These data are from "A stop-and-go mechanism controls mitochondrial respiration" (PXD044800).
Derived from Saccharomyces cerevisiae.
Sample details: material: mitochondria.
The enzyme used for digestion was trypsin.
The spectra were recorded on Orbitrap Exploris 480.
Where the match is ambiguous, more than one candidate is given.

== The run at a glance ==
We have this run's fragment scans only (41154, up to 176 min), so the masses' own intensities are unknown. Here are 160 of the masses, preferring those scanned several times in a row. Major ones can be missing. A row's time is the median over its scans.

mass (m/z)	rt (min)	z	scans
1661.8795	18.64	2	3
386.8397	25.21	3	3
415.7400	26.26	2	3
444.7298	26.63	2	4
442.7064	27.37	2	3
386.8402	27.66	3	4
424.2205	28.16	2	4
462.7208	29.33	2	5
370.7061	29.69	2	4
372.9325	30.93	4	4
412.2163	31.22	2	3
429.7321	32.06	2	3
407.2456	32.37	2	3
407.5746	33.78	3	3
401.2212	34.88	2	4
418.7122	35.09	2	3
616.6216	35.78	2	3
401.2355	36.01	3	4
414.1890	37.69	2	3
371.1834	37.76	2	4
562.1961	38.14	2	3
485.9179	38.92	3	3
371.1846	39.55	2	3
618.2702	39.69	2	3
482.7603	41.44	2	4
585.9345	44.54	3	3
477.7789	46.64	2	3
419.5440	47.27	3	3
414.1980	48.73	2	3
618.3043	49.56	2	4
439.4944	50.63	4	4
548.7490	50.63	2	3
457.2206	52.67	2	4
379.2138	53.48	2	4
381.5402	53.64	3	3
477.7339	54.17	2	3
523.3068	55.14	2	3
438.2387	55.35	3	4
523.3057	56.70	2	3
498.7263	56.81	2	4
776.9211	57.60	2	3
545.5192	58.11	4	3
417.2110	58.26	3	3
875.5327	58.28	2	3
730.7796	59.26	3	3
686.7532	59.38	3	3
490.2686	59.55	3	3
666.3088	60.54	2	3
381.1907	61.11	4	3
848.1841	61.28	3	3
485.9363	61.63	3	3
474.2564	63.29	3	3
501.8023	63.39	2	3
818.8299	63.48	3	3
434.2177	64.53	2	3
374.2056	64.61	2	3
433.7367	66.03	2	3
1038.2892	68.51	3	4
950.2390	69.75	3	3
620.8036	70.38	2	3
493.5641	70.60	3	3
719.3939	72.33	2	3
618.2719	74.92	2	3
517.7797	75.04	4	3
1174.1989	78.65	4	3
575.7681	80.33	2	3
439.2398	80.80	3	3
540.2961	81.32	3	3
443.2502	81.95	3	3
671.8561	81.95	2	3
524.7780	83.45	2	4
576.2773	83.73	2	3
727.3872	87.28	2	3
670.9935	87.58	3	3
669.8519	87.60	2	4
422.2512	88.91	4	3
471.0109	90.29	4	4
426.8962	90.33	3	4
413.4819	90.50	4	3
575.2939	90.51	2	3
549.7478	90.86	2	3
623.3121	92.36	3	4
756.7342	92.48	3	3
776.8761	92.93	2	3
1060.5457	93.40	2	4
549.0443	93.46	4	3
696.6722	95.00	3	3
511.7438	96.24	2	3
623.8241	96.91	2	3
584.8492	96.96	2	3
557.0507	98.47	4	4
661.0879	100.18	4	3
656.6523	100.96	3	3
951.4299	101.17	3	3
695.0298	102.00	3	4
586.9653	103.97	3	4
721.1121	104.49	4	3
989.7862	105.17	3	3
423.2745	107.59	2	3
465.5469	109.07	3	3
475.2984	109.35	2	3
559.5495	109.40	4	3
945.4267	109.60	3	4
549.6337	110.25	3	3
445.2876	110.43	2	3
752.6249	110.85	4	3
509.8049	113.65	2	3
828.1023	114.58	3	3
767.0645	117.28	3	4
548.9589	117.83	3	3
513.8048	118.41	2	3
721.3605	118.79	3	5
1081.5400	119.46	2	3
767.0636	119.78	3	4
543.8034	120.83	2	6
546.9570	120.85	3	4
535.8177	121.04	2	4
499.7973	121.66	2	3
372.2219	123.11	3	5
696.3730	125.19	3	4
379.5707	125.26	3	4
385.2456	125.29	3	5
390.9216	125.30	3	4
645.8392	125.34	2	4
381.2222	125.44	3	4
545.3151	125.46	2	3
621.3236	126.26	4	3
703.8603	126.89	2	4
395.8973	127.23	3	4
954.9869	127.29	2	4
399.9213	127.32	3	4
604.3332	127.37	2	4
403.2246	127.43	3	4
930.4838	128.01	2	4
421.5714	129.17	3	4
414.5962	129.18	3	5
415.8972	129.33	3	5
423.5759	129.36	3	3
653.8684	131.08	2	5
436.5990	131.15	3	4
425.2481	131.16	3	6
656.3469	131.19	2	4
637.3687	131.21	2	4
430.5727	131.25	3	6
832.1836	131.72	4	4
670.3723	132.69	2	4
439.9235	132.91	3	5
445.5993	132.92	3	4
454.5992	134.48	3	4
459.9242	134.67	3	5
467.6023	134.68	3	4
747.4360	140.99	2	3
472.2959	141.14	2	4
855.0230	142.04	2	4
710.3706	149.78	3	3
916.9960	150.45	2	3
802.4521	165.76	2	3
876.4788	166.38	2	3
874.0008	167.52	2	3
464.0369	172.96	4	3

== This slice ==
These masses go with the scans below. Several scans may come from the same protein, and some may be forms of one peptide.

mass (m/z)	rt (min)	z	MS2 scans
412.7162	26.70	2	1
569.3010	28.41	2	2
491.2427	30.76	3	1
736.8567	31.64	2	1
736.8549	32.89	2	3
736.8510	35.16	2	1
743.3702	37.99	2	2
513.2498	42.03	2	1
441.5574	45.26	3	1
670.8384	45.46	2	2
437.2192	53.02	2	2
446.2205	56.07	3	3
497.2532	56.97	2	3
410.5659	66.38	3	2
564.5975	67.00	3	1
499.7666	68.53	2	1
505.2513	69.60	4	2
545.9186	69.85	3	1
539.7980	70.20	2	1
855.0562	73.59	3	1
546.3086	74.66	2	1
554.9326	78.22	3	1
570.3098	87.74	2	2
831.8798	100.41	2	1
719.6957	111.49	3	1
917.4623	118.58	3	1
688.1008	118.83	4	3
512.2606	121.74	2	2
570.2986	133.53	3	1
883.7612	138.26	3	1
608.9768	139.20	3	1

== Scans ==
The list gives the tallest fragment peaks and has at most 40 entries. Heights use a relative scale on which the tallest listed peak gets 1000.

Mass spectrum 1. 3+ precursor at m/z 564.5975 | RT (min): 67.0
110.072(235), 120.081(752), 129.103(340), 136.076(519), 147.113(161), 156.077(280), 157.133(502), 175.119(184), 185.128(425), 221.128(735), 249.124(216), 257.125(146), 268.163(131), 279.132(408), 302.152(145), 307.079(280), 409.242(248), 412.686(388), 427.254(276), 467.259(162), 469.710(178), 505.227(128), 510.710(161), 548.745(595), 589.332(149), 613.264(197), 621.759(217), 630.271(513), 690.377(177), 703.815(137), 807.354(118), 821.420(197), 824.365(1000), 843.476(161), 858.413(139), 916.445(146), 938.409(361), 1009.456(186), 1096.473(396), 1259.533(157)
Fragment ions: imm(H) at 110.072; imm(F) at 120.081; imm(Y) at 136.076; a_2 at 157.133; y_1 at 175.119; b_2 at 185.128; TF-CO internal at 221.128; TF internal at 249.124; b_3-H2O at 268.163; y_6 2+ at 412.686; y_7 2+ at 469.710; y_8 2+ at 505.227; y_9 2+ at 548.745; y_4 at 613.264; y_10-NH3 2+ at 621.759; y_10 2+ at 630.271; y_11 2+ at 703.815; y_6 at 824.365; y_7 at 938.409; y_8 at 1009.456; y_9 at 1096.473; y_10 at 1259.533
Candidate peptides:
  LATFYSANPNH[+57.0215]EDR, probability 45%
  LATFYSANPNHED[+57.0215]R, probability 15%
  LATFYSANPNHE[+57.0215]DR, probability 15%
Source protein: Small ribosomal subunit protein uS9m (MRPS9, P38120), if the peptide is right

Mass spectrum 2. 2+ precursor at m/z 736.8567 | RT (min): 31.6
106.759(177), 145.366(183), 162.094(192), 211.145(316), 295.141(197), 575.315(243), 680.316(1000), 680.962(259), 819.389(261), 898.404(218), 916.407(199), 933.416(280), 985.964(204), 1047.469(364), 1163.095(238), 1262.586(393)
Fragment ions: b_2 at 211.145; y_5 at 575.315; y_12 2+ at 680.316; y_7 at 819.389; b_8 at 898.404; y_8-NH3 at 916.407; y_8 at 933.416; y_9 at 1047.469; y_11 at 1262.586
Candidate peptides:
  LPSQNNN[+0.9840]EAQQTK, probability 70%
  LPSQNNNEAQ[+0.9840]QTK, probability 5%
  LPSQNNNEAQQ[+0.9840]TK, probability 5%
Source protein: Small ribosomal subunit protein uS9m (MRPS9, P38120), if the peptide is right

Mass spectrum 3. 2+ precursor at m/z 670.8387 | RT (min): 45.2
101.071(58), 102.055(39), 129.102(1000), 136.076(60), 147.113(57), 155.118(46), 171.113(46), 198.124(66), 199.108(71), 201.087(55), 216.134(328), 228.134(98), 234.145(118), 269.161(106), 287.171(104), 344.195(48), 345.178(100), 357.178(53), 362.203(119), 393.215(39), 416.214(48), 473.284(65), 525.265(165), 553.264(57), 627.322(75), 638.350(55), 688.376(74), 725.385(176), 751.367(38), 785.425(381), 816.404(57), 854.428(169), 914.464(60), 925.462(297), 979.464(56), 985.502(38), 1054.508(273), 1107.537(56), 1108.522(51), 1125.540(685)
Fragment ions: imm(Q) at 101.071; imm(E) at 102.055; y_1-H2O at 129.102; imm(Y) at 136.076; y_1 at 147.113; b_2-H2O at 198.124; b_2-NH3 at 199.108; AE internal at 201.087; b_2 at 216.134; y_2 at 234.145; b_3-H2O at 269.161; b_3 at 287.171; y_3-H2O at 344.195; y_3-NH3 at 345.178; y_3 at 362.203; b_4 at 416.214; y_4 at 525.265; y_11 2+ at 627.322; y_5 at 638.350; y_6 at 725.385; b_8 at 816.404; y_7 at 854.428; y_8 at 925.462; b_9 at 979.464; y_9 at 1054.508; b_10 at 1107.537; y_10-NH3 at 1108.522; y_10 at 1125.540
Candidate peptides:
  SKAEAESLYQSK, probability 99%
Source protein: Keratin, type II cytoskeletal 1 (KRT1, P04264, Homo sapiens) (or a close relative), a common contaminant

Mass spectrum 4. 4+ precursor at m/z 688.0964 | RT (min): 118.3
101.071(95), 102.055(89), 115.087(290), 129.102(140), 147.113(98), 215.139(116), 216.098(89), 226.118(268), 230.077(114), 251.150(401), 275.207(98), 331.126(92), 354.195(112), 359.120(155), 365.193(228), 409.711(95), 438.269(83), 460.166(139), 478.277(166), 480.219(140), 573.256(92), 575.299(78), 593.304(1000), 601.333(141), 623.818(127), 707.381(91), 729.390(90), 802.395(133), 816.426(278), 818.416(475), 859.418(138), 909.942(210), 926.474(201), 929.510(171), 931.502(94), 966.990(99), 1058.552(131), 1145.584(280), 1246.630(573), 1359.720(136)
Fragment ions: imm(Q) at 101.071; imm(E) at 102.055; y_1-H2O at 129.102; y_1 at 147.113; LT internal at 215.139; TN internal at 216.098; PQ internal at 226.118; ND internal at 230.077; b_2 at 251.150; y_2 at 275.207; TND internal at 331.126; NDE internal at 359.120; b_3 at 365.193; b_7 2+ at 409.711; y_3 at 438.269; TNDE internal at 460.166; b_4 at 478.277; HNID internal at 480.219; b_5-H2O at 575.299; b_5 at 593.304; y_4 at 601.333; y_10 2+ at 623.818; y_5 at 729.390; y_13 2+ at 802.395; y_6 at 816.426; b_7 at 818.416; y_14 2+ at 859.418; y_15 2+ at 909.942; y_7 at 929.510; b_8 at 931.502; y_8 at 1058.552; y_9 at 1145.584; y_10 at 1246.630; y_11 at 1359.720
Candidate peptides:
  LHNIDPQLTNDEITSELSQYYKK, probability 99%
Source protein: Small ribosomal subunit protein uS9m (MRPS9, P38120)

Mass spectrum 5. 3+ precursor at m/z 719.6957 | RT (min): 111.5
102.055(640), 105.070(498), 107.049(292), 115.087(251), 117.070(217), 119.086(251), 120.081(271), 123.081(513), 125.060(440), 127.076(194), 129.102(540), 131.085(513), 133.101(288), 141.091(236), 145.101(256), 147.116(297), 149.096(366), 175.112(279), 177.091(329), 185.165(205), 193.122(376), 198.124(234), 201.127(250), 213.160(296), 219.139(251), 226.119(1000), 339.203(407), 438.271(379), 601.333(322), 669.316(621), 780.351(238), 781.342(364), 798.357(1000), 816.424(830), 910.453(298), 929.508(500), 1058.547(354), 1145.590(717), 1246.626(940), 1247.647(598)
Compared with scan 4, this peptide measures about 592.29 Da lighter. Shared peaks include that scan's y_1, y_3, y_4, y_6, y_7, y_8, y_9 and y_10. Moved by the same mass: that scan's b_7 to 226.119 (b_2 here), b_8 to 339.203 (b_3 here).
Fragment ions: imm(E) at 102.055; y_1-H2O at 129.102; y_1 at 147.116; a_2 at 198.124; b_2 at 226.119; b_3 at 339.203; y_3 at 438.271; y_4 at 601.333; b_6 at 669.316; b_7-H2O at 780.351; b_7-NH3 at 781.342; b_7 at 798.357; y_6 at 816.424; y_7 at 929.508; y_8 at 1058.547; y_9 at 1145.590; y_10 at 1246.626
Candidate peptides:
  PQLTNDEITSELSQYYKK, probability 99%
Source protein: Small ribosomal subunit protein uS9m (MRPS9, P38120)

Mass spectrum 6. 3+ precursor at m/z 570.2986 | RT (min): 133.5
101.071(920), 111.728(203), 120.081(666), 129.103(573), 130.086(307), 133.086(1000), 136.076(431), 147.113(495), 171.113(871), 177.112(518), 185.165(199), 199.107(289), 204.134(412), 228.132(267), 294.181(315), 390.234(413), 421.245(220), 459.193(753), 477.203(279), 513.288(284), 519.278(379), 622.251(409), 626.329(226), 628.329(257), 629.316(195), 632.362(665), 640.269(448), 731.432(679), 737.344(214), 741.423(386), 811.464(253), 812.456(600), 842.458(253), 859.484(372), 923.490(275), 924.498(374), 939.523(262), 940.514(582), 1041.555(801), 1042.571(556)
Fragment ions: imm(Q) at 101.071; y_1-H2O at 129.103; y_1-NH3 at 130.086; imm(Y) at 136.076; y_1 at 147.113; y_2 at 204.134; y_4 at 390.234; y_8-H2O 2+ at 421.245; b_4-H2O at 459.193; b_4 at 477.203; y_5 at 519.278; b_5-H2O at 622.251; y_6 at 632.362; b_5 at 640.269; y_7 at 731.432; y_8-NH3 at 842.458; y_8 at 859.484
Candidate peptides:
  ESIM[+15.9949]YPLQVIESVGK, probability 99%
Source protein: Small ribosomal subunit protein uS9m (MRPS9, P38120)

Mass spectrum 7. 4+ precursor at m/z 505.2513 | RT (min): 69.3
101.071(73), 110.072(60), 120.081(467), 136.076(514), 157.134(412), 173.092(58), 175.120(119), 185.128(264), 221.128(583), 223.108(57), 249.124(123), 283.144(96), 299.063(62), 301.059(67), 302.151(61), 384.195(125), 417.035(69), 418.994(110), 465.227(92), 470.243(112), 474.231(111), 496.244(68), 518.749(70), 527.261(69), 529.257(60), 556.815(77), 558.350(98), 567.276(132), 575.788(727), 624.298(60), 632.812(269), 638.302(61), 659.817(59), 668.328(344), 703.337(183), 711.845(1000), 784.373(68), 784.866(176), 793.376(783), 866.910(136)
Fragment ions: imm(H) at 110.072; imm(F) at 120.081; imm(Y) at 136.076; a_2 at 157.134; AT internal at 173.092; y_1 at 175.120; b_2 at 185.128; TF-CO internal at 221.128; TF internal at 249.124; y_9 3+ at 384.195; y_7 2+ at 470.243; y_8-NH3 2+ at 518.749; y_8 2+ at 527.261; y_13 3+ at 529.257; y_4 at 558.350; y_9-NH3 2+ at 567.276; y_9 2+ at 575.788; y_10-NH3 2+ at 624.298; y_10 2+ at 632.812; y_11-NH3 2+ at 659.817; y_11 2+ at 668.328; y_12-NH3 2+ at 703.337; y_12 2+ at 711.845; y_13-H2O 2+ at 784.373; y_13-NH3 2+ at 784.866; y_13 2+ at 793.376; y_14 2+ at 866.910
Candidate peptides:
  LATFYSANPNHEDRINR, probability 99%
Source protein: Small ribosomal subunit protein uS9m (MRPS9, P38120)

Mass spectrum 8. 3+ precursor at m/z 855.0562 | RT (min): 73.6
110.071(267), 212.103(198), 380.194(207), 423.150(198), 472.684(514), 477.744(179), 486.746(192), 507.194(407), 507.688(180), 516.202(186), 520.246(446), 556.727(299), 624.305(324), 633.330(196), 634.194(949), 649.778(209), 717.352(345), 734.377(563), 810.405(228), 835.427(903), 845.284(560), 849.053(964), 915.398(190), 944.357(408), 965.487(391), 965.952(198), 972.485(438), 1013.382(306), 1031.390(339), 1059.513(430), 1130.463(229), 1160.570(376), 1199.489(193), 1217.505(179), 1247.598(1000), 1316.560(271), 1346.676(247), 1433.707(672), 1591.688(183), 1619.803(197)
Fragment ions: imm(H) at 110.071; PN internal at 212.103; y_10-H2O 2+ at 477.744; y_10 2+ at 486.746; y_6 at 520.246; y_13 2+ at 624.305; y_7 at 633.330; b_6 at 634.194; y_15 2+ at 717.352; y_8 at 734.377; y_17 2+ at 810.405; y_9 at 835.427; b_8 at 845.284; precursor-H2O 3+ at 849.053; b_18 2+ at 915.398; b_9 at 944.357; y_20 2+ at 965.487; y_10 at 972.485; b_10-H2O at 1013.382; b_10 at 1031.390; y_11 at 1059.513; b_11 at 1130.463; y_12 at 1160.570; b_12-H2O at 1199.489; b_12 at 1217.505; y_13 at 1247.598; b_13 at 1316.560; y_14 at 1346.676; y_15 at 1433.707; b_16 at 1591.688; y_17 at 1619.803
Candidate peptides:
  M[+15.9949]S[-18.0106]GEC[+57.0215]APNVSVSVSTSHTTISGGGSR, probability 45%
  M[+15.9949]SGE[-18.0106]C[+57.0215]APNVSVSVSTSHTTISGGGSR, probability 45%
Source protein: Keratin, type II cytoskeletal 1 (KRT1, P04264, Homo sapiens) (or a close relative), a common contaminant

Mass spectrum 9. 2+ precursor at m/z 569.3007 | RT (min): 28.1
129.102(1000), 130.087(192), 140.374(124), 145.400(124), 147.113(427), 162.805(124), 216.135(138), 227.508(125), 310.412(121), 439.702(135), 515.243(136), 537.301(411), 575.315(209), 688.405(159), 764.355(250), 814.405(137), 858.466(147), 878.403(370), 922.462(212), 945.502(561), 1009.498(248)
Fragment ions: y_1-H2O at 129.102; y_1-NH3 at 130.087; y_1 at 147.113; b_2 at 216.135; b_8 2+ at 439.702; precursor-CH4SO 2+ at 537.301; y_5 at 575.315; y_6 at 688.405; b_7 at 764.355; b_8-CH4SO at 814.405; y_8-CH4SO at 858.466; b_8 at 878.403; y_8 at 922.462; y_9-CH4SO at 945.502; y_9 at 1009.498
Candidate peptides:
  KSSM[+15.9949]LSNNIK, probability 99%
Source protein: Small ribosomal subunit protein uS9m (MRPS9, P38120)

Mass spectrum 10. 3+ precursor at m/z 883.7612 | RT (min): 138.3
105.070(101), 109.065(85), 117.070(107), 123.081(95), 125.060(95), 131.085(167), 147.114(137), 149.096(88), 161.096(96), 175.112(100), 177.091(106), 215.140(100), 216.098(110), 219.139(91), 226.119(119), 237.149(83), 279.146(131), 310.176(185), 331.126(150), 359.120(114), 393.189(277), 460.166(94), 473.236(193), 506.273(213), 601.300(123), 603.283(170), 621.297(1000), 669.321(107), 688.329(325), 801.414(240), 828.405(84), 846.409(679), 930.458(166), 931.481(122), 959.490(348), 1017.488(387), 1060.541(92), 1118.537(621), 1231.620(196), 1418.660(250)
Fragment ions: y_1 at 147.114; LT internal at 215.140; TN internal at 216.098; PQ internal at 226.119; b_2 at 279.146; y_2 at 310.176; TND internal at 331.126; NDE internal at 359.120; b_3 at 393.189; TNDE internal at 460.166; y_3 at 473.236; b_4 at 506.273; y_4 at 601.300; b_5-H2O at 603.283; b_5 at 621.297; PQLTND internal at 669.321; y_5 at 688.329; y_6 at 801.414; b_7-H2O at 828.405; b_7 at 846.409; y_7 at 930.458; b_8 at 959.490; y_8 at 1017.488; b_9 at 1060.541; y_9 at 1118.537; y_10 at 1231.620; b_12 at 1418.660
Candidate peptides:
  [+27.9949]-LHNIDPQLTNDEITSELSQYYK, probability 90%
Source protein: Small ribosomal subunit protein uS9m (MRPS9, P38120)

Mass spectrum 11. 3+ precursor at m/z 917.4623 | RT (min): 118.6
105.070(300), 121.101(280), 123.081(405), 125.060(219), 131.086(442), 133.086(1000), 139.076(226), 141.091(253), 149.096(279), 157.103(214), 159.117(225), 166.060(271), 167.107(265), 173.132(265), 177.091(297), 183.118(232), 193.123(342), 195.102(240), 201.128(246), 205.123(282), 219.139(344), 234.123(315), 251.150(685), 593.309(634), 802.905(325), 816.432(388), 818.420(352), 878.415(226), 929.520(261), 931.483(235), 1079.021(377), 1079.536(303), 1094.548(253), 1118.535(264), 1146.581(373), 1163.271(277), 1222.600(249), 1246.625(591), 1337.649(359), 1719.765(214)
Fragment ions: b_2 at 251.150; b_5 at 593.309; b_14 2+ at 802.905; y_6 at 816.432; b_7 at 818.420; y_7 at 929.520; b_8 at 931.483; y_18 2+ at 1079.021; b_10 at 1146.581; y_10 at 1246.625
Candidate peptides:
  LHNIDPQLTNDEITSELSQYYKK picked at isotope +1, probability 85%
Source protein: Small ribosomal subunit protein uS9m (MRPS9, P38120)

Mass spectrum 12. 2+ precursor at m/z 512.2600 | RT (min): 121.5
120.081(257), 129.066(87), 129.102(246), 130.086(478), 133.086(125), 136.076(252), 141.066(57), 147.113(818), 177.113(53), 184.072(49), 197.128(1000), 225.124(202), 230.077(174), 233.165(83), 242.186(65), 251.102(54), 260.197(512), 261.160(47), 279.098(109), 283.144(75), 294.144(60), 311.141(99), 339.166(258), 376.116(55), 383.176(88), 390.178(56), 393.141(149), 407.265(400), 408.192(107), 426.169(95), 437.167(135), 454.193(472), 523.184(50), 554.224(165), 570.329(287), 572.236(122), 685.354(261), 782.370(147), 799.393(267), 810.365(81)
Fragment ions: imm(F) at 120.081; y_1-H2O at 129.102; y_1-NH3 at 130.086; imm(Y) at 136.076; y_1 at 147.113; a_2 at 197.128; b_2 at 225.124; ND internal at 230.077; FL-CO internal at 233.165; y_2-H2O at 242.186; DY-CO internal at 251.102; y_2 at 260.197; FL internal at 261.160; DY internal at 279.098; YF-CO internal at 283.144; YF internal at 311.141; b_3 at 339.166; NDY internal at 393.141; y_3 at 407.265; b_4-NH3 at 437.167; b_4 at 454.193; y_4 at 570.329; y_5 at 685.354; y_6-NH3 at 782.370; y_6 at 799.393
Candidate peptides:
  [-17.0265]-QLNDYFLK, probability 99%
Source protein: Small ribosomal subunit protein uS9m (MRPS9, P38120)

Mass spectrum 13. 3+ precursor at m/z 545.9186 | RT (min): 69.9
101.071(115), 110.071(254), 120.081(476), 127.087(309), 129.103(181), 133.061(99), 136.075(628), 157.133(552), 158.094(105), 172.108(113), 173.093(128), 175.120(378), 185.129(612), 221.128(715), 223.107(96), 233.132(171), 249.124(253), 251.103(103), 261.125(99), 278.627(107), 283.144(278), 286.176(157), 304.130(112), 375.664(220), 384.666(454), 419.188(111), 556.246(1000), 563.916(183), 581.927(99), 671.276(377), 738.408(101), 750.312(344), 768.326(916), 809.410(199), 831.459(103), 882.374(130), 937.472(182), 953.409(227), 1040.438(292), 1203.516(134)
Against scan 7, this peptide measures about 382.24 Da lighter. Recurring here: scan 7's b_2 and y_1. Moved by the same mass, divided by the ion's charge: scan 7's y_9 2+ to 384.666 (y_6 2+ here).
Fragment ions: imm(H) at 110.071; imm(F) at 120.081; imm(Y) at 136.075; a_2 at 157.133; y_1-NH3 at 158.094; AT internal at 173.093; y_1 at 175.120; b_2 at 185.129; TF-CO internal at 221.128; YS-CO internal at 223.107; TF internal at 249.124; YS internal at 251.103; y_4 2+ at 278.627; b_3 at 286.176; y_6-H2O 2+ at 375.664; y_6 2+ at 384.666; y_3 at 419.188; y_4 at 556.246; y_5 at 671.276; y_6-H2O at 750.312; y_6 at 768.326; y_7 at 882.374; y_8 at 953.409; y_9 at 1040.438; y_10 at 1203.516
Candidate peptides:
  LATFYSANPN[+0.9840]HEDR, probability 99%
Source protein: Small ribosomal subunit protein uS9m (MRPS9, P38120)

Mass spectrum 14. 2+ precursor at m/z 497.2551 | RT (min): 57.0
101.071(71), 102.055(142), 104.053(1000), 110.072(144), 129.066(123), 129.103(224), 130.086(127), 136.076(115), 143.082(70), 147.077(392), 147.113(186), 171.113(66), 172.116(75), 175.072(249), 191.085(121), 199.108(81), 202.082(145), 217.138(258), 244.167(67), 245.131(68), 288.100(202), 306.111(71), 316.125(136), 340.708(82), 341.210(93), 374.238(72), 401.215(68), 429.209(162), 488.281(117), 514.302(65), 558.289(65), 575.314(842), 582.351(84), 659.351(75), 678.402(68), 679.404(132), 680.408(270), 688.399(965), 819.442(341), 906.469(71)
Against scan 9, the neutral mass is about 144.09 Da lighter. Recurring here: scan 9's y_1, y_5 and y_6.
Fragment ions: imm(M) at 104.053; y_1-H2O at 129.103; y_1-NH3 at 130.086; a_2 at 147.077; y_1 at 147.113; b_2 at 175.072; SN internal at 202.082; ML-CO internal at 217.138; ML internal at 245.131; b_3-H2O at 288.100; b_3 at 306.111; SNN internal at 316.125; y_3 at 374.238; y_7-H2O 2+ at 401.215; LSNN internal at 429.209; y_4 at 488.281; y_5-NH3 at 558.289; y_5 at 575.314; y_6 at 688.399; y_7 at 819.442; y_8 at 906.469
Candidate peptides:
  SSMLSNNIK, probability 99%
Source protein: Small ribosomal subunit protein uS9m (MRPS9, P38120)

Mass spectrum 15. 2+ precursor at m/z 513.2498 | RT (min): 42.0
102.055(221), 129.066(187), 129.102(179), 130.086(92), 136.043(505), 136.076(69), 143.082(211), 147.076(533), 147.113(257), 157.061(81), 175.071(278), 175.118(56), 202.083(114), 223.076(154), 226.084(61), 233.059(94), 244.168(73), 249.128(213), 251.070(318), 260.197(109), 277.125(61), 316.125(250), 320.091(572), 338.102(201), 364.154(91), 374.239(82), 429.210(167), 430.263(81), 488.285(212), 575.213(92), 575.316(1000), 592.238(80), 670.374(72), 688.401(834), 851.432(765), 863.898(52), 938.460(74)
Relative to scan 14, the neutral mass is about 31.99 Da heavier. The peaks in common include that scan's b_2, y_1, y_3, y_4, y_5 and y_6. Shifted by that mass: that scan's b_3 to 338.102, y_7 to 851.432, y_8 to 938.460.
Fragment ions: y_1-H2O at 129.102; y_1-NH3 at 130.086; a_2 at 147.076; y_1 at 147.113; b_2-H2O at 157.061; b_2 at 175.071; SN internal at 202.083; SM[+31.9898]-CO internal at 223.076; SM[+31.9898]-H2O internal at 233.059; SM[+31.9898] internal at 251.070; y_2 at 260.197; SNN internal at 316.125; b_3-H2O at 320.091; b_3 at 338.102; SM[+31.9898]L internal at 364.154; y_3 at 374.239; LSNN internal at 429.210; y_4 at 488.285; y_5 at 575.316; y_6 at 688.401; y_7 at 851.432; y_8 at 938.460
Candidate peptides:
  SSM[+31.9898]LSNNIK, probability 90%
Source protein: Small ribosomal subunit protein uS9m (MRPS9, P38120)

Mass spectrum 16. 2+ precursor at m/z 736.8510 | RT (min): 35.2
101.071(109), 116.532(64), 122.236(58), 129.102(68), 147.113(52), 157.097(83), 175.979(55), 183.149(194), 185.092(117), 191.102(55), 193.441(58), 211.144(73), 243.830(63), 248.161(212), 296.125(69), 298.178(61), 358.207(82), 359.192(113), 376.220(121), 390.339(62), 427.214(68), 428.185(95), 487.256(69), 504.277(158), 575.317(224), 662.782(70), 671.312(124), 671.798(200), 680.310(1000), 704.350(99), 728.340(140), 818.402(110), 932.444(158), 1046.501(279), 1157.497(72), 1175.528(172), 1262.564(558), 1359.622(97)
Fragment ions: imm(Q) at 101.071; y_1-H2O at 129.102; y_1 at 147.113; PS-CO internal at 157.097; a_2 at 183.149; PS internal at 185.092; b_2 at 211.144; y_2 at 248.161; b_3 at 298.178; y_3-H2O at 358.207; y_3-NH3 at 359.192; y_3 at 376.220; b_4 at 427.214; y_4-NH3 at 487.256; y_4 at 504.277; y_5 at 575.317; y_12-H2O 2+ at 671.312; y_12-NH3 2+ at 671.798; y_12 2+ at 680.310; y_6 at 704.350; precursor-NH3 2+ at 728.340; y_7 at 818.402; y_8 at 932.444; y_9 at 1046.501; y_10 at 1175.528; y_11 at 1262.564; y_12 at 1359.622
Candidate peptides:
  LPSQ[+0.9840]NNNEAQQTK, probability 95%
Source protein: Small ribosomal subunit protein uS9m (MRPS9, P38120)

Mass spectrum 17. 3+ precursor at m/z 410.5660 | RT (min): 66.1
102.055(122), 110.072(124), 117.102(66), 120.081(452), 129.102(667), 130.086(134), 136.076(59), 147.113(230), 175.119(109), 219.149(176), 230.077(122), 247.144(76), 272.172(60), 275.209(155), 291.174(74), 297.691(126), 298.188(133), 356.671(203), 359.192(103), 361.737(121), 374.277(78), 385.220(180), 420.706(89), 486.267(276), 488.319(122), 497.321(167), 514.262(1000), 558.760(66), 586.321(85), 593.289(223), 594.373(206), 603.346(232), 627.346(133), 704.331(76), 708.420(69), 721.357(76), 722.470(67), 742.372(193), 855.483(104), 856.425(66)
Fragment ions: imm(E) at 102.055; y_1-H2O at 129.102; y_1-NH3 at 130.086; y_1 at 147.113; DN internal at 230.077; y_2 at 275.209; b_2 at 298.188; y_3 at 374.277; b_3 at 385.220; a_4 at 486.267; y_4 at 488.319; b_4 at 514.262; y_5-NH3 at 586.321; y_5 at 603.346; b_5 at 627.346; b_6 at 742.372
Candidate peptides:
  [+27.9949]-LRSEIDNVKK, probability 85%
Source protein: Keratin, type II cytoskeletal 1 (KRT1, P04264, Homo sapiens) (or a close relative), a common contaminant

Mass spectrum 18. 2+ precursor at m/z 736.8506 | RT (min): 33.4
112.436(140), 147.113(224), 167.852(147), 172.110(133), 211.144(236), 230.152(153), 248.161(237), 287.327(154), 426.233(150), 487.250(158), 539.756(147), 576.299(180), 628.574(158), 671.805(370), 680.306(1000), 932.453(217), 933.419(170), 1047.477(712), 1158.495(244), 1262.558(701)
The same precursor as scan 16, but 2 min earlier. A modification may sit on another residue here, which would move the fragments between the two sites. Shared peaks include that scan's b_2, y_1, y_2, y_11 and y_12 2+.
Fragment ions: y_1 at 147.113; b_2 at 211.144; y_2-H2O at 230.152; y_2 at 248.161; b_4 at 426.233; y_4-H2O at 487.250; y_5 at 576.299; y_12-NH3 2+ at 671.805; y_12 2+ at 680.306; y_8 at 933.419; y_9 at 1047.477; y_10-NH3 at 1158.495; y_11 at 1262.558
Candidate peptides:
  LPSQNNNEAQQ[+0.9840]TK, probability 55%
  LPSQNNNEAQ[+0.9840]QTK, probability 30%
Source protein: Small ribosomal subunit protein uS9m (MRPS9, P38120)

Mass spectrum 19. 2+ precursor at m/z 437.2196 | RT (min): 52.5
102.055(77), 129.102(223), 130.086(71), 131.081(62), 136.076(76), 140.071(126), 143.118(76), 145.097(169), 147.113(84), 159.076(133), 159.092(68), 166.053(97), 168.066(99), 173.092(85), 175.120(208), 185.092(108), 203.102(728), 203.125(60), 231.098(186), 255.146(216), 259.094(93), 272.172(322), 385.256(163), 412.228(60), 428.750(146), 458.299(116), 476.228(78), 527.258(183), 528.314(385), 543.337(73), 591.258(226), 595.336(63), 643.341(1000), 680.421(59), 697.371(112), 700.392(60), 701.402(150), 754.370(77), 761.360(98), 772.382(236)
Fragment ions: imm(E) at 102.055; y_1 at 175.120; a_2 at 203.102; b_2 at 231.098; y_2-NH3 at 255.146; DE[+14.0157] internal at 259.094; y_2 at 272.172; y_3 at 385.256; y_4 at 528.314; y_5 at 643.341; y_6-H2O at 754.370; y_6 at 772.382
Candidate peptides:
  TEDE[+14.0157]LPR, probability 90%
Source protein: Small ribosomal subunit protein uS9m (MRPS9, P38120)

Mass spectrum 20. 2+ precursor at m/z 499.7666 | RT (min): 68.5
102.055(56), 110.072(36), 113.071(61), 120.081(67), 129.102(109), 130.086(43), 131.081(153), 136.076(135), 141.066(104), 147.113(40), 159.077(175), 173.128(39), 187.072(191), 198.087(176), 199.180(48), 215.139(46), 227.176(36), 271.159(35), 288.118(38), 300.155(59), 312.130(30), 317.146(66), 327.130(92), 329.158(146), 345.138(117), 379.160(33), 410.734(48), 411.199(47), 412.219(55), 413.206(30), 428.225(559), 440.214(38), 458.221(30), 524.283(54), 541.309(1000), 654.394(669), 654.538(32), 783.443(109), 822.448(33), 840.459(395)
Fragment ions: imm(E) at 102.055; a_2 at 131.081; b_2-H2O at 141.066; b_2 at 159.077; GE internal at 187.072; b_3-H2O at 198.087; IL-CO internal at 199.180; IL internal at 227.176; y_5 2+ at 271.159; TGE internal at 288.118; GEI internal at 300.155; y_3-NH3 at 312.130; a_4 at 317.146; b_4-H2O at 327.130; y_3 at 329.158; b_4 at 345.138; y_4-NH3 at 411.199; y_8-NH3 2+ at 412.219; y_4 at 428.225; b_5-H2O at 440.214; b_5 at 458.221; y_5-NH3 at 524.283; y_5 at 541.309; y_6 at 654.394; y_7 at 783.443; y_8-H2O at 822.448; y_8 at 840.459
Candidate peptides:
  GTGEILVN[-17.0265]GR, probability 70%
Source protein: Small ribosomal subunit protein uS9m (MRPS9, P38120), if the peptide is right

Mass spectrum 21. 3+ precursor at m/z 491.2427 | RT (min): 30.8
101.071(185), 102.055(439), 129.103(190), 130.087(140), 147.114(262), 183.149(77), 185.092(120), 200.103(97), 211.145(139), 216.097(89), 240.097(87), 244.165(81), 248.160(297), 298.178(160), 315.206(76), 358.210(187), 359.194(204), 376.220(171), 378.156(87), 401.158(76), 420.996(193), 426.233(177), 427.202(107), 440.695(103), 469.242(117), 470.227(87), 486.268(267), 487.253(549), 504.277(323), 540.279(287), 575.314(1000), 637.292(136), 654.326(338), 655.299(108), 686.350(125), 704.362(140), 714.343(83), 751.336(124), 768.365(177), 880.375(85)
Relative to scan 16, this peptide measures about 0.98 Da lighter. Recurring here: scan 16's b_2, b_3, y_1, y_2, y_3, y_4, y_5 and y_6. Moved by the same mass: that scan's b_4 to 426.233.
Fragment ions: imm(Q) at 101.071; imm(E) at 102.055; y_1-H2O at 129.103; y_1-NH3 at 130.087; y_1 at 147.114; a_2 at 183.149; PS internal at 185.092; AQ internal at 200.103; b_2 at 211.145; SQ internal at 216.097; y_2 at 248.160; b_3 at 298.178; y_3-H2O at 358.210; y_3-NH3 at 359.194; y_3 at 376.220; b_4 at 426.233; y_4-H2O at 486.268; y_4-NH3 at 487.253; y_4 at 504.277; b_5 at 540.279; y_5 at 575.314; b_6-NH3 at 637.292; b_6 at 654.326; y_6-H2O at 686.350; y_6 at 704.362; b_7-NH3 at 751.336; b_7 at 768.365; b_8-NH3 at 880.375
Candidate peptides:
  LPSQNNNEAQQTK, probability 95%
Source protein: Small ribosomal subunit protein uS9m (MRPS9, P38120)

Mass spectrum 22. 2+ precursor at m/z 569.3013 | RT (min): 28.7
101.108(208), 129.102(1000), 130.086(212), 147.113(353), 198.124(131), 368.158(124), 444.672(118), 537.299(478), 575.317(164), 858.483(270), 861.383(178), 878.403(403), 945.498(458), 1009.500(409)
Same precursor as scan 9. Recurring here: scan 9's b_8, y_1, y_5 and y_9.
Fragment ions: a_1 at 101.108; y_1-H2O at 129.102; y_1-NH3 at 130.086; y_1 at 147.113; b_2-H2O at 198.124; precursor-CH4SO 2+ at 537.299; y_5 at 575.317; b_8-NH3 at 861.383; b_8 at 878.403; y_9-CH4SO at 945.498; y_9 at 1009.500
Candidate peptides:
  KSSM[+15.9949]LSNNIK, probability 90%
Source protein: Small ribosomal subunit protein uS9m (MRPS9, P38120)

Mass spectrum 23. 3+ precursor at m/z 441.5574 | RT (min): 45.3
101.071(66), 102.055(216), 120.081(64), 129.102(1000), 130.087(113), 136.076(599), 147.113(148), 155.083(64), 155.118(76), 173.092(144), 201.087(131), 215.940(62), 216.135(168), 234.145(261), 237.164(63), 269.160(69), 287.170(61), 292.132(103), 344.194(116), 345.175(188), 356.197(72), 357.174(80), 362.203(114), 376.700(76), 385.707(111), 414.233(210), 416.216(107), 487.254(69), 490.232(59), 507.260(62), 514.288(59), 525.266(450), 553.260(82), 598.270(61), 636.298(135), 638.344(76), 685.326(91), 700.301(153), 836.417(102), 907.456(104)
Against scan 3, this peptide measures about 18.01 Da lighter. The peaks in common include that scan's b_2, b_3, b_4, y_1, y_2, y_3, y_4 and y_5. Moved by the same mass: scan 3's y_7 to 836.417, y_8 to 907.456.
Fragment ions: imm(Q) at 101.071; imm(E) at 102.055; y_1-H2O at 129.102; y_1-NH3 at 130.087; imm(Y) at 136.076; y_1 at 147.113; y_3-NH3 2+ at 173.092; AE internal at 201.087; b_2 at 216.135; y_2 at 234.145; b_3-H2O at 269.160; b_3 at 287.170; YQ internal at 292.132; y_3-H2O at 344.194; y_3-NH3 at 345.175; y_3 at 362.203; b_4 at 416.216; b_5 at 487.254; y_4-H2O at 507.260; y_4 at 525.266; y_5 at 638.344; b_7 at 685.326; y_7 at 836.417; y_8 at 907.456
Candidate peptides:
  SKAEAE[-18.0106]SLYQSK, probability 50%
  SKAEAES[-18.0106]LYQSK, probability 40%
Source protein: Keratin, type II cytoskeletal 1 (KRT1, P04264, Homo sapiens) (or a close relative), a common contaminant

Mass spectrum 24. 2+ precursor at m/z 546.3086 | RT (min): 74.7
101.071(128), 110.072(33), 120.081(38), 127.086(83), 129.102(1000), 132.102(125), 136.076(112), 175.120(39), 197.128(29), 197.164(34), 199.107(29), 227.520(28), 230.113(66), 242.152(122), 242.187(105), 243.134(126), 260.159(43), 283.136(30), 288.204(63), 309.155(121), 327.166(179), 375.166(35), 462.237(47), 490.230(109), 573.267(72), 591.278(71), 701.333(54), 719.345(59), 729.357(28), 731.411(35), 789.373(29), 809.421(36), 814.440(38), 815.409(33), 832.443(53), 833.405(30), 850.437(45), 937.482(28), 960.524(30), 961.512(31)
Fragment ions: imm(Q) at 101.071; y_1 at 132.102; imm(Y) at 136.076; y_2-H2O at 242.152; b_2 at 242.187; y_2-NH3 at 243.134; y_2 at 260.159; PTQ-H2O internal at 309.155; PTQ internal at 327.166; PTQY internal at 490.230; PTQYT internal at 591.278; b_6 at 731.411; b_7-H2O at 814.440; b_7 at 832.443; y_7-NH3 at 833.405; y_7 at 850.437; b_8 at 960.524; y_8-NH3 at 961.512
Candidate peptides:
  LKPTQYTQL, probability 98%
Source protein: Small ribosomal subunit protein uS9m (MRPS9, P38120)

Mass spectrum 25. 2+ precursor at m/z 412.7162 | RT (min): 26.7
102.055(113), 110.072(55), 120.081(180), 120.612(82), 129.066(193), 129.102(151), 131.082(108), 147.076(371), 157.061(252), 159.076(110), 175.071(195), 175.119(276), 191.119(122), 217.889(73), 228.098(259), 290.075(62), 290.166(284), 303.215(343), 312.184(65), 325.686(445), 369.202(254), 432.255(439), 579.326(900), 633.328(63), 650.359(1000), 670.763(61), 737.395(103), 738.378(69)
Fragment ions: SA-CO internal at 131.082; a_2 at 147.076; b_2-H2O at 157.061; SA internal at 159.076; b_2 at 175.071; y_1 at 175.119; b_3-H2O at 228.098; y_4 2+ at 290.166; y_5 2+ at 325.686; y_6 2+ at 369.202; y_4 at 579.326; y_5 at 650.359; y_6 at 737.395
Candidate peptides:
  SSAYLQR, probability 90%
Source protein: Cell division control protein 13 (CDC13, P32797)

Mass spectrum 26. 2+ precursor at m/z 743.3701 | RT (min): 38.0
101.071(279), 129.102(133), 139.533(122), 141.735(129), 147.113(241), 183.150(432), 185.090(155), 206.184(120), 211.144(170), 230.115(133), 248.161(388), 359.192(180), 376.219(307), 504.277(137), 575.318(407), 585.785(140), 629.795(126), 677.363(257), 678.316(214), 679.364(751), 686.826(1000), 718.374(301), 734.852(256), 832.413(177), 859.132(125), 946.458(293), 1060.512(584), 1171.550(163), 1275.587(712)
Relative to scan 21, this peptide measures about 14.02 Da heavier. The peaks in common include scan 21's b_2, y_1, y_2, y_3, y_4 and y_5. Moved by the same mass: scan 21's y_6 to 718.374.
Fragment ions: imm(Q) at 101.071; y_1-H2O at 129.102; y_1 at 147.113; a_2 at 183.150; PS internal at 185.090; b_2 at 211.144; QT internal at 230.115; y_2 at 248.161; y_3-NH3 at 359.192; y_3 at 376.219; y_4 at 504.277; y_5 at 575.318; y_12-NH3 2+ at 678.316; y_12 2+ at 686.826; y_6 at 718.374; precursor-NH3 2+ at 734.852; y_7 at 832.413; y_8 at 946.458; y_11 at 1275.587
Candidate peptides:
  LPSQNNNE[+14.0157]AQQTK, probability 90%
Source protein: Small ribosomal subunit protein uS9m (MRPS9, P38120)

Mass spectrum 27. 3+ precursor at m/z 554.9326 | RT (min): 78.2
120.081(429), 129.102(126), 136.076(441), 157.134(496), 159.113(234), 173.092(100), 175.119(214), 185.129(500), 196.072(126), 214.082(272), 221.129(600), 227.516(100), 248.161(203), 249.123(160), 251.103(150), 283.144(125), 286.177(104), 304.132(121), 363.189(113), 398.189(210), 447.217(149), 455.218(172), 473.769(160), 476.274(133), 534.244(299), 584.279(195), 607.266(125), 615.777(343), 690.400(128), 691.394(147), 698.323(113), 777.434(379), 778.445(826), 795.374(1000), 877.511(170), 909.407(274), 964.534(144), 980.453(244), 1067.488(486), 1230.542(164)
Fragment ions: none
Candidate peptides: no peptide assigned

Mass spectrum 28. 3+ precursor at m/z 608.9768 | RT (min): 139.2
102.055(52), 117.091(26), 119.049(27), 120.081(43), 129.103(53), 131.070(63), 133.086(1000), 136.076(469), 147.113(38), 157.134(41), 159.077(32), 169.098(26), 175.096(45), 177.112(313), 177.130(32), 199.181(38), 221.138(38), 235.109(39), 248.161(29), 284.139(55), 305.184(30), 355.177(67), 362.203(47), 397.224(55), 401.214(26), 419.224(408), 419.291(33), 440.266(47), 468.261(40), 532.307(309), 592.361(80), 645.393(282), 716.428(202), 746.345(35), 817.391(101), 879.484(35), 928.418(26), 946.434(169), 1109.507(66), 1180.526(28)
Fragment ions: imm(E) at 102.055; imm(F) at 120.081; y_1-H2O at 129.103; imm(Y) at 136.076; y_1 at 147.113; GT internal at 159.077; b_2 at 169.098; SF internal at 235.109; y_2 at 248.161; PW internal at 284.139; y_3 at 305.184; b_3 at 355.177; y_4 at 362.203; PWI internal at 397.224; y_5-H2O at 401.214; y_5 at 419.224; a_4 at 440.266; b_4 at 468.261; y_6 at 532.307; y_7 at 645.393; y_8 at 716.428; b_7 at 817.391; y_9 at 879.484; b_8-H2O at 928.418; b_8 at 946.434; b_9 at 1109.507; b_10 at 1180.526
Candidate peptides:
  APWISFDEYALIGGGTK, probability 99%
Source protein: Small ribosomal subunit protein uS9m (MRPS9, P38120)

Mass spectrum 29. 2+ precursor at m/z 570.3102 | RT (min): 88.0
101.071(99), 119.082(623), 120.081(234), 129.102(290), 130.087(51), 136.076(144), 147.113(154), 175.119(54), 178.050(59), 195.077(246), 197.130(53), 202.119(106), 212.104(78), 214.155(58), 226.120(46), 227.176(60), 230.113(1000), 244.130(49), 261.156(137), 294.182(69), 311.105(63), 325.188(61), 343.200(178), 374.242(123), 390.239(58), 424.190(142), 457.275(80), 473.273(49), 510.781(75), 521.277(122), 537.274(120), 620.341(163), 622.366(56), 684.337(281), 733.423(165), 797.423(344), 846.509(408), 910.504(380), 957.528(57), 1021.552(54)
Fragment ions: imm(Q) at 101.071; y_1-H2O at 129.102; y_1-NH3 at 130.087; imm(Y) at 136.076; y_1 at 147.113; a_2 at 202.119; b_2-H2O at 212.104; LL internal at 227.176; b_2 at 230.113; y_2-NH3 at 244.130; y_2 at 261.156; YM[+15.9949] internal at 311.105; b_3-H2O at 325.188; b_3 at 343.200; y_3 at 374.242; LLY internal at 390.239; LYM[+15.9949] internal at 424.190; y_4-CH4SO at 457.275; y_4 at 521.277; LLYM[+15.9949] internal at 537.274; y_5-CH4SO at 620.341; y_5 at 684.337; y_6-CH4SO at 733.423; y_6 at 797.423; y_7-CH4SO at 846.509; y_7 at 910.504; y_8-NH3 at 1021.552
Candidate peptides:
  TQLLYM[+15.9949]LNK, probability 99%
Source protein: Small ribosomal subunit protein uS9m (MRPS9, P38120)

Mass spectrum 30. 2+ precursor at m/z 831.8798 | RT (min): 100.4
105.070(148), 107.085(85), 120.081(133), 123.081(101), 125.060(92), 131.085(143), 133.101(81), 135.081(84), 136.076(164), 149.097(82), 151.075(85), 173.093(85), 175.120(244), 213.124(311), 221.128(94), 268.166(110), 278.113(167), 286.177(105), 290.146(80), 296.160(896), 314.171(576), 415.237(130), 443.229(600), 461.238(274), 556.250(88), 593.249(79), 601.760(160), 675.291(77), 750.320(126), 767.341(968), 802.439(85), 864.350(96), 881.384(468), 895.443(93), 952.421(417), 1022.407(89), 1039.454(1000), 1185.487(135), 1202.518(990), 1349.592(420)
Fragment ions: imm(F) at 120.081; imm(Y) at 136.076; AT internal at 173.093; y_1 at 175.120; b_2 at 213.124; a_3 at 286.177; y_2 at 290.146; b_3-H2O at 296.160; b_3 at 314.171; b_4-H2O at 443.229; b_4 at 461.238; y_4 at 556.250; y_10-NH3 2+ at 593.249; y_10 2+ at 601.760; y_11 2+ at 675.291; y_6-NH3 at 750.320; y_6 at 767.341; y_7-NH3 at 864.350; y_7 at 881.384; y_8 at 952.421; y_9 at 1039.454; y_10-NH3 at 1185.487; y_10 at 1202.518; y_11 at 1349.592
Candidate peptides:
  [+27.9949]-LATFYSANPNHEDR, probability 90%
Source protein: Small ribosomal subunit protein uS9m (MRPS9, P38120)

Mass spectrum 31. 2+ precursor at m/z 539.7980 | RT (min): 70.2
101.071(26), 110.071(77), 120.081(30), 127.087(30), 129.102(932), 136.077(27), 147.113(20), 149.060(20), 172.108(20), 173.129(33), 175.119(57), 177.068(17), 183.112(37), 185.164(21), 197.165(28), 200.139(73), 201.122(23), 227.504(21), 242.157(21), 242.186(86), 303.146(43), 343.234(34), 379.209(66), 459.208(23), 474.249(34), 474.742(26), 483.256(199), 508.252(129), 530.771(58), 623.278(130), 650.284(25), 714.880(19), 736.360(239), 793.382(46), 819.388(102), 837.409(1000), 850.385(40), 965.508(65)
Fragment ions: imm(F) at 120.081; y_1 at 175.119; b_2 at 242.186; b_3 at 343.234; y_3 at 379.209; TLDE internal at 459.208; y_8-H2O 2+ at 474.249; y_8-NH3 2+ at 474.742; y_8 2+ at 483.256; y_4 at 508.252; y_5 at 623.278; y_6 at 736.360; y_7 at 837.409; y_8 at 965.508
Candidate peptides:
  IKTLDEFGR, probability 99%
Source protein: Small ribosomal subunit protein uS9m (MRPS9, P38120)

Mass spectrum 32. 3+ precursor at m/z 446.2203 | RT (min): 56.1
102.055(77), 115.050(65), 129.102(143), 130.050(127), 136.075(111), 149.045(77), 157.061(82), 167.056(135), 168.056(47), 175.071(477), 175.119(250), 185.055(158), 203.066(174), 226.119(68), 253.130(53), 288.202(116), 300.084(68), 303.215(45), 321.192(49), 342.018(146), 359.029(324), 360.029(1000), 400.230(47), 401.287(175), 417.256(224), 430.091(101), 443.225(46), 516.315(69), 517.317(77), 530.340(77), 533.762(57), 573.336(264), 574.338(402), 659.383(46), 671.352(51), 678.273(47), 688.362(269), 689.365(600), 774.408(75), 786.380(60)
Fragment ions: imm(E) at 102.055; a_1 at 115.050; b_2 2+ at 136.075; y_1 at 175.119; b_2-H2O at 253.130; y_2 at 303.215; y_5-H2O 2+ at 321.192; y_3-NH3 at 400.230; y_3 at 417.256; y_7-H2O 2+ at 443.225; y_4 at 530.340; y_8 2+ at 533.762; y_5 at 659.383; b_5 at 678.273; y_6 at 774.408
Candidate peptides:
  [+27.9949]-NKYEDEINKR, probability 80%
  NK[+27.9949]YEDEINKR, probability 5%
Source protein: Keratin, type II cytoskeletal 1 (KRT1, P04264, Homo sapiens) (or a close relative), a common contaminant

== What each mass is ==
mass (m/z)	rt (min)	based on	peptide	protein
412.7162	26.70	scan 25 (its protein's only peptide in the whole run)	SSAYLQR	CDC13 (rests on one peptide)
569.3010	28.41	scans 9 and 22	KSSM[+15.9949]LSNNIK	MRPS9
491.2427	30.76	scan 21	LPSQNNNEAQQTK	MRPS9
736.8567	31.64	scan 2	LPSQNNN[+0.9840]EAQQTK (uncertain)	MRPS9, if the peptide is right
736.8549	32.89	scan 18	LPSQNNNEAQQ[+0.9840]TK (site uncertain)	MRPS9
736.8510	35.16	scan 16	LPSQ[+0.9840]NNNEAQQTK	MRPS9
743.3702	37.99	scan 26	LPSQNNNE[+14.0157]AQQTK	MRPS9
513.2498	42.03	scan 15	SSM[+31.9898]LSNNIK	MRPS9
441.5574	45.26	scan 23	SKAEAE[-18.0106]SLYQSK (site uncertain)	KRT1 of Homo sapiens (or a close relative), a contaminant
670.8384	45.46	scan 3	SKAEAESLYQSK	KRT1 of Homo sapiens (or a close relative), a contaminant
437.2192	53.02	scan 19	TEDE[+14.0157]LPR	MRPS9
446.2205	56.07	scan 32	[+27.9949]-NKYEDEINKR (site uncertain)	KRT1 of Homo sapiens (or a close relative), a contaminant
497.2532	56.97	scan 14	SSMLSNNIK	MRPS9
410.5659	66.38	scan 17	[+27.9949]-LRSEIDNVKK	KRT1 of Homo sapiens (or a close relative), a contaminant
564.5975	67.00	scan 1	LATFYSANPNH[+57.0215]EDR (only a guess)	MRPS9, if the peptide is right
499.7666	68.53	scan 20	GTGEILVN[-17.0265]GR (uncertain)	MRPS9, if the peptide is right
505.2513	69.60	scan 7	LATFYSANPNHEDRINR	MRPS9
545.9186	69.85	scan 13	LATFYSANPN[+0.9840]HEDR	MRPS9
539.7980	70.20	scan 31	IKTLDEFGR	MRPS9
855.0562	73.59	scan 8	M[+15.9949]S[-18.0106]GEC[+57.0215]APNVSVSVSTSHTTISGGGSR (site uncertain)	KRT1 of Homo sapiens (or a close relative), a contaminant
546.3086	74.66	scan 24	LKPTQYTQL	MRPS9
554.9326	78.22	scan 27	unknown	-
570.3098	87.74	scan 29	TQLLYM[+15.9949]LNK	MRPS9
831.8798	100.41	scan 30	[+27.9949]-LATFYSANPNHEDR	MRPS9
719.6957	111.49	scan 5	PQLTNDEITSELSQYYKK	MRPS9
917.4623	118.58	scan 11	LHNIDPQLTNDEITSELSQYYKK picked at isotope +1	MRPS9
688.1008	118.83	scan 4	LHNIDPQLTNDEITSELSQYYKK	MRPS9
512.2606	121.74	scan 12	[-17.0265]-QLNDYFLK	MRPS9
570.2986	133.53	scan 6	ESIM[+15.9949]YPLQVIESVGK	MRPS9
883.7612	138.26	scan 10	[+27.9949]-LHNIDPQLTNDEITSELSQYYK	MRPS9
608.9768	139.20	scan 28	APWISFDEYALIGGGTK	MRPS9

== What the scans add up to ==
- Scans 3, 8, 17, 23 and 32: 4 peptides of Keratin, type II cytoskeletal 1 (KRT1, P04264, Homo sapiens), a common contaminant. These scans cover residues 268-277, 365-376, 408-417 and 493-518 of its 644 residues.
- Scans 4, 5, 6, 7, 9, 10, 11, 12, 13, 14, 15, 16, 18, 19, 21, 22, 24, 26, 28, 29, 30 and 31: 15 peptides of Small ribosomal subunit protein uS9m (MRPS9, P38120). These scans cover residues 29-35, 41-57, 68-153, 182-189 and 194-208 of its 278 residues. Scans 1, 2 and 20 may belong here too.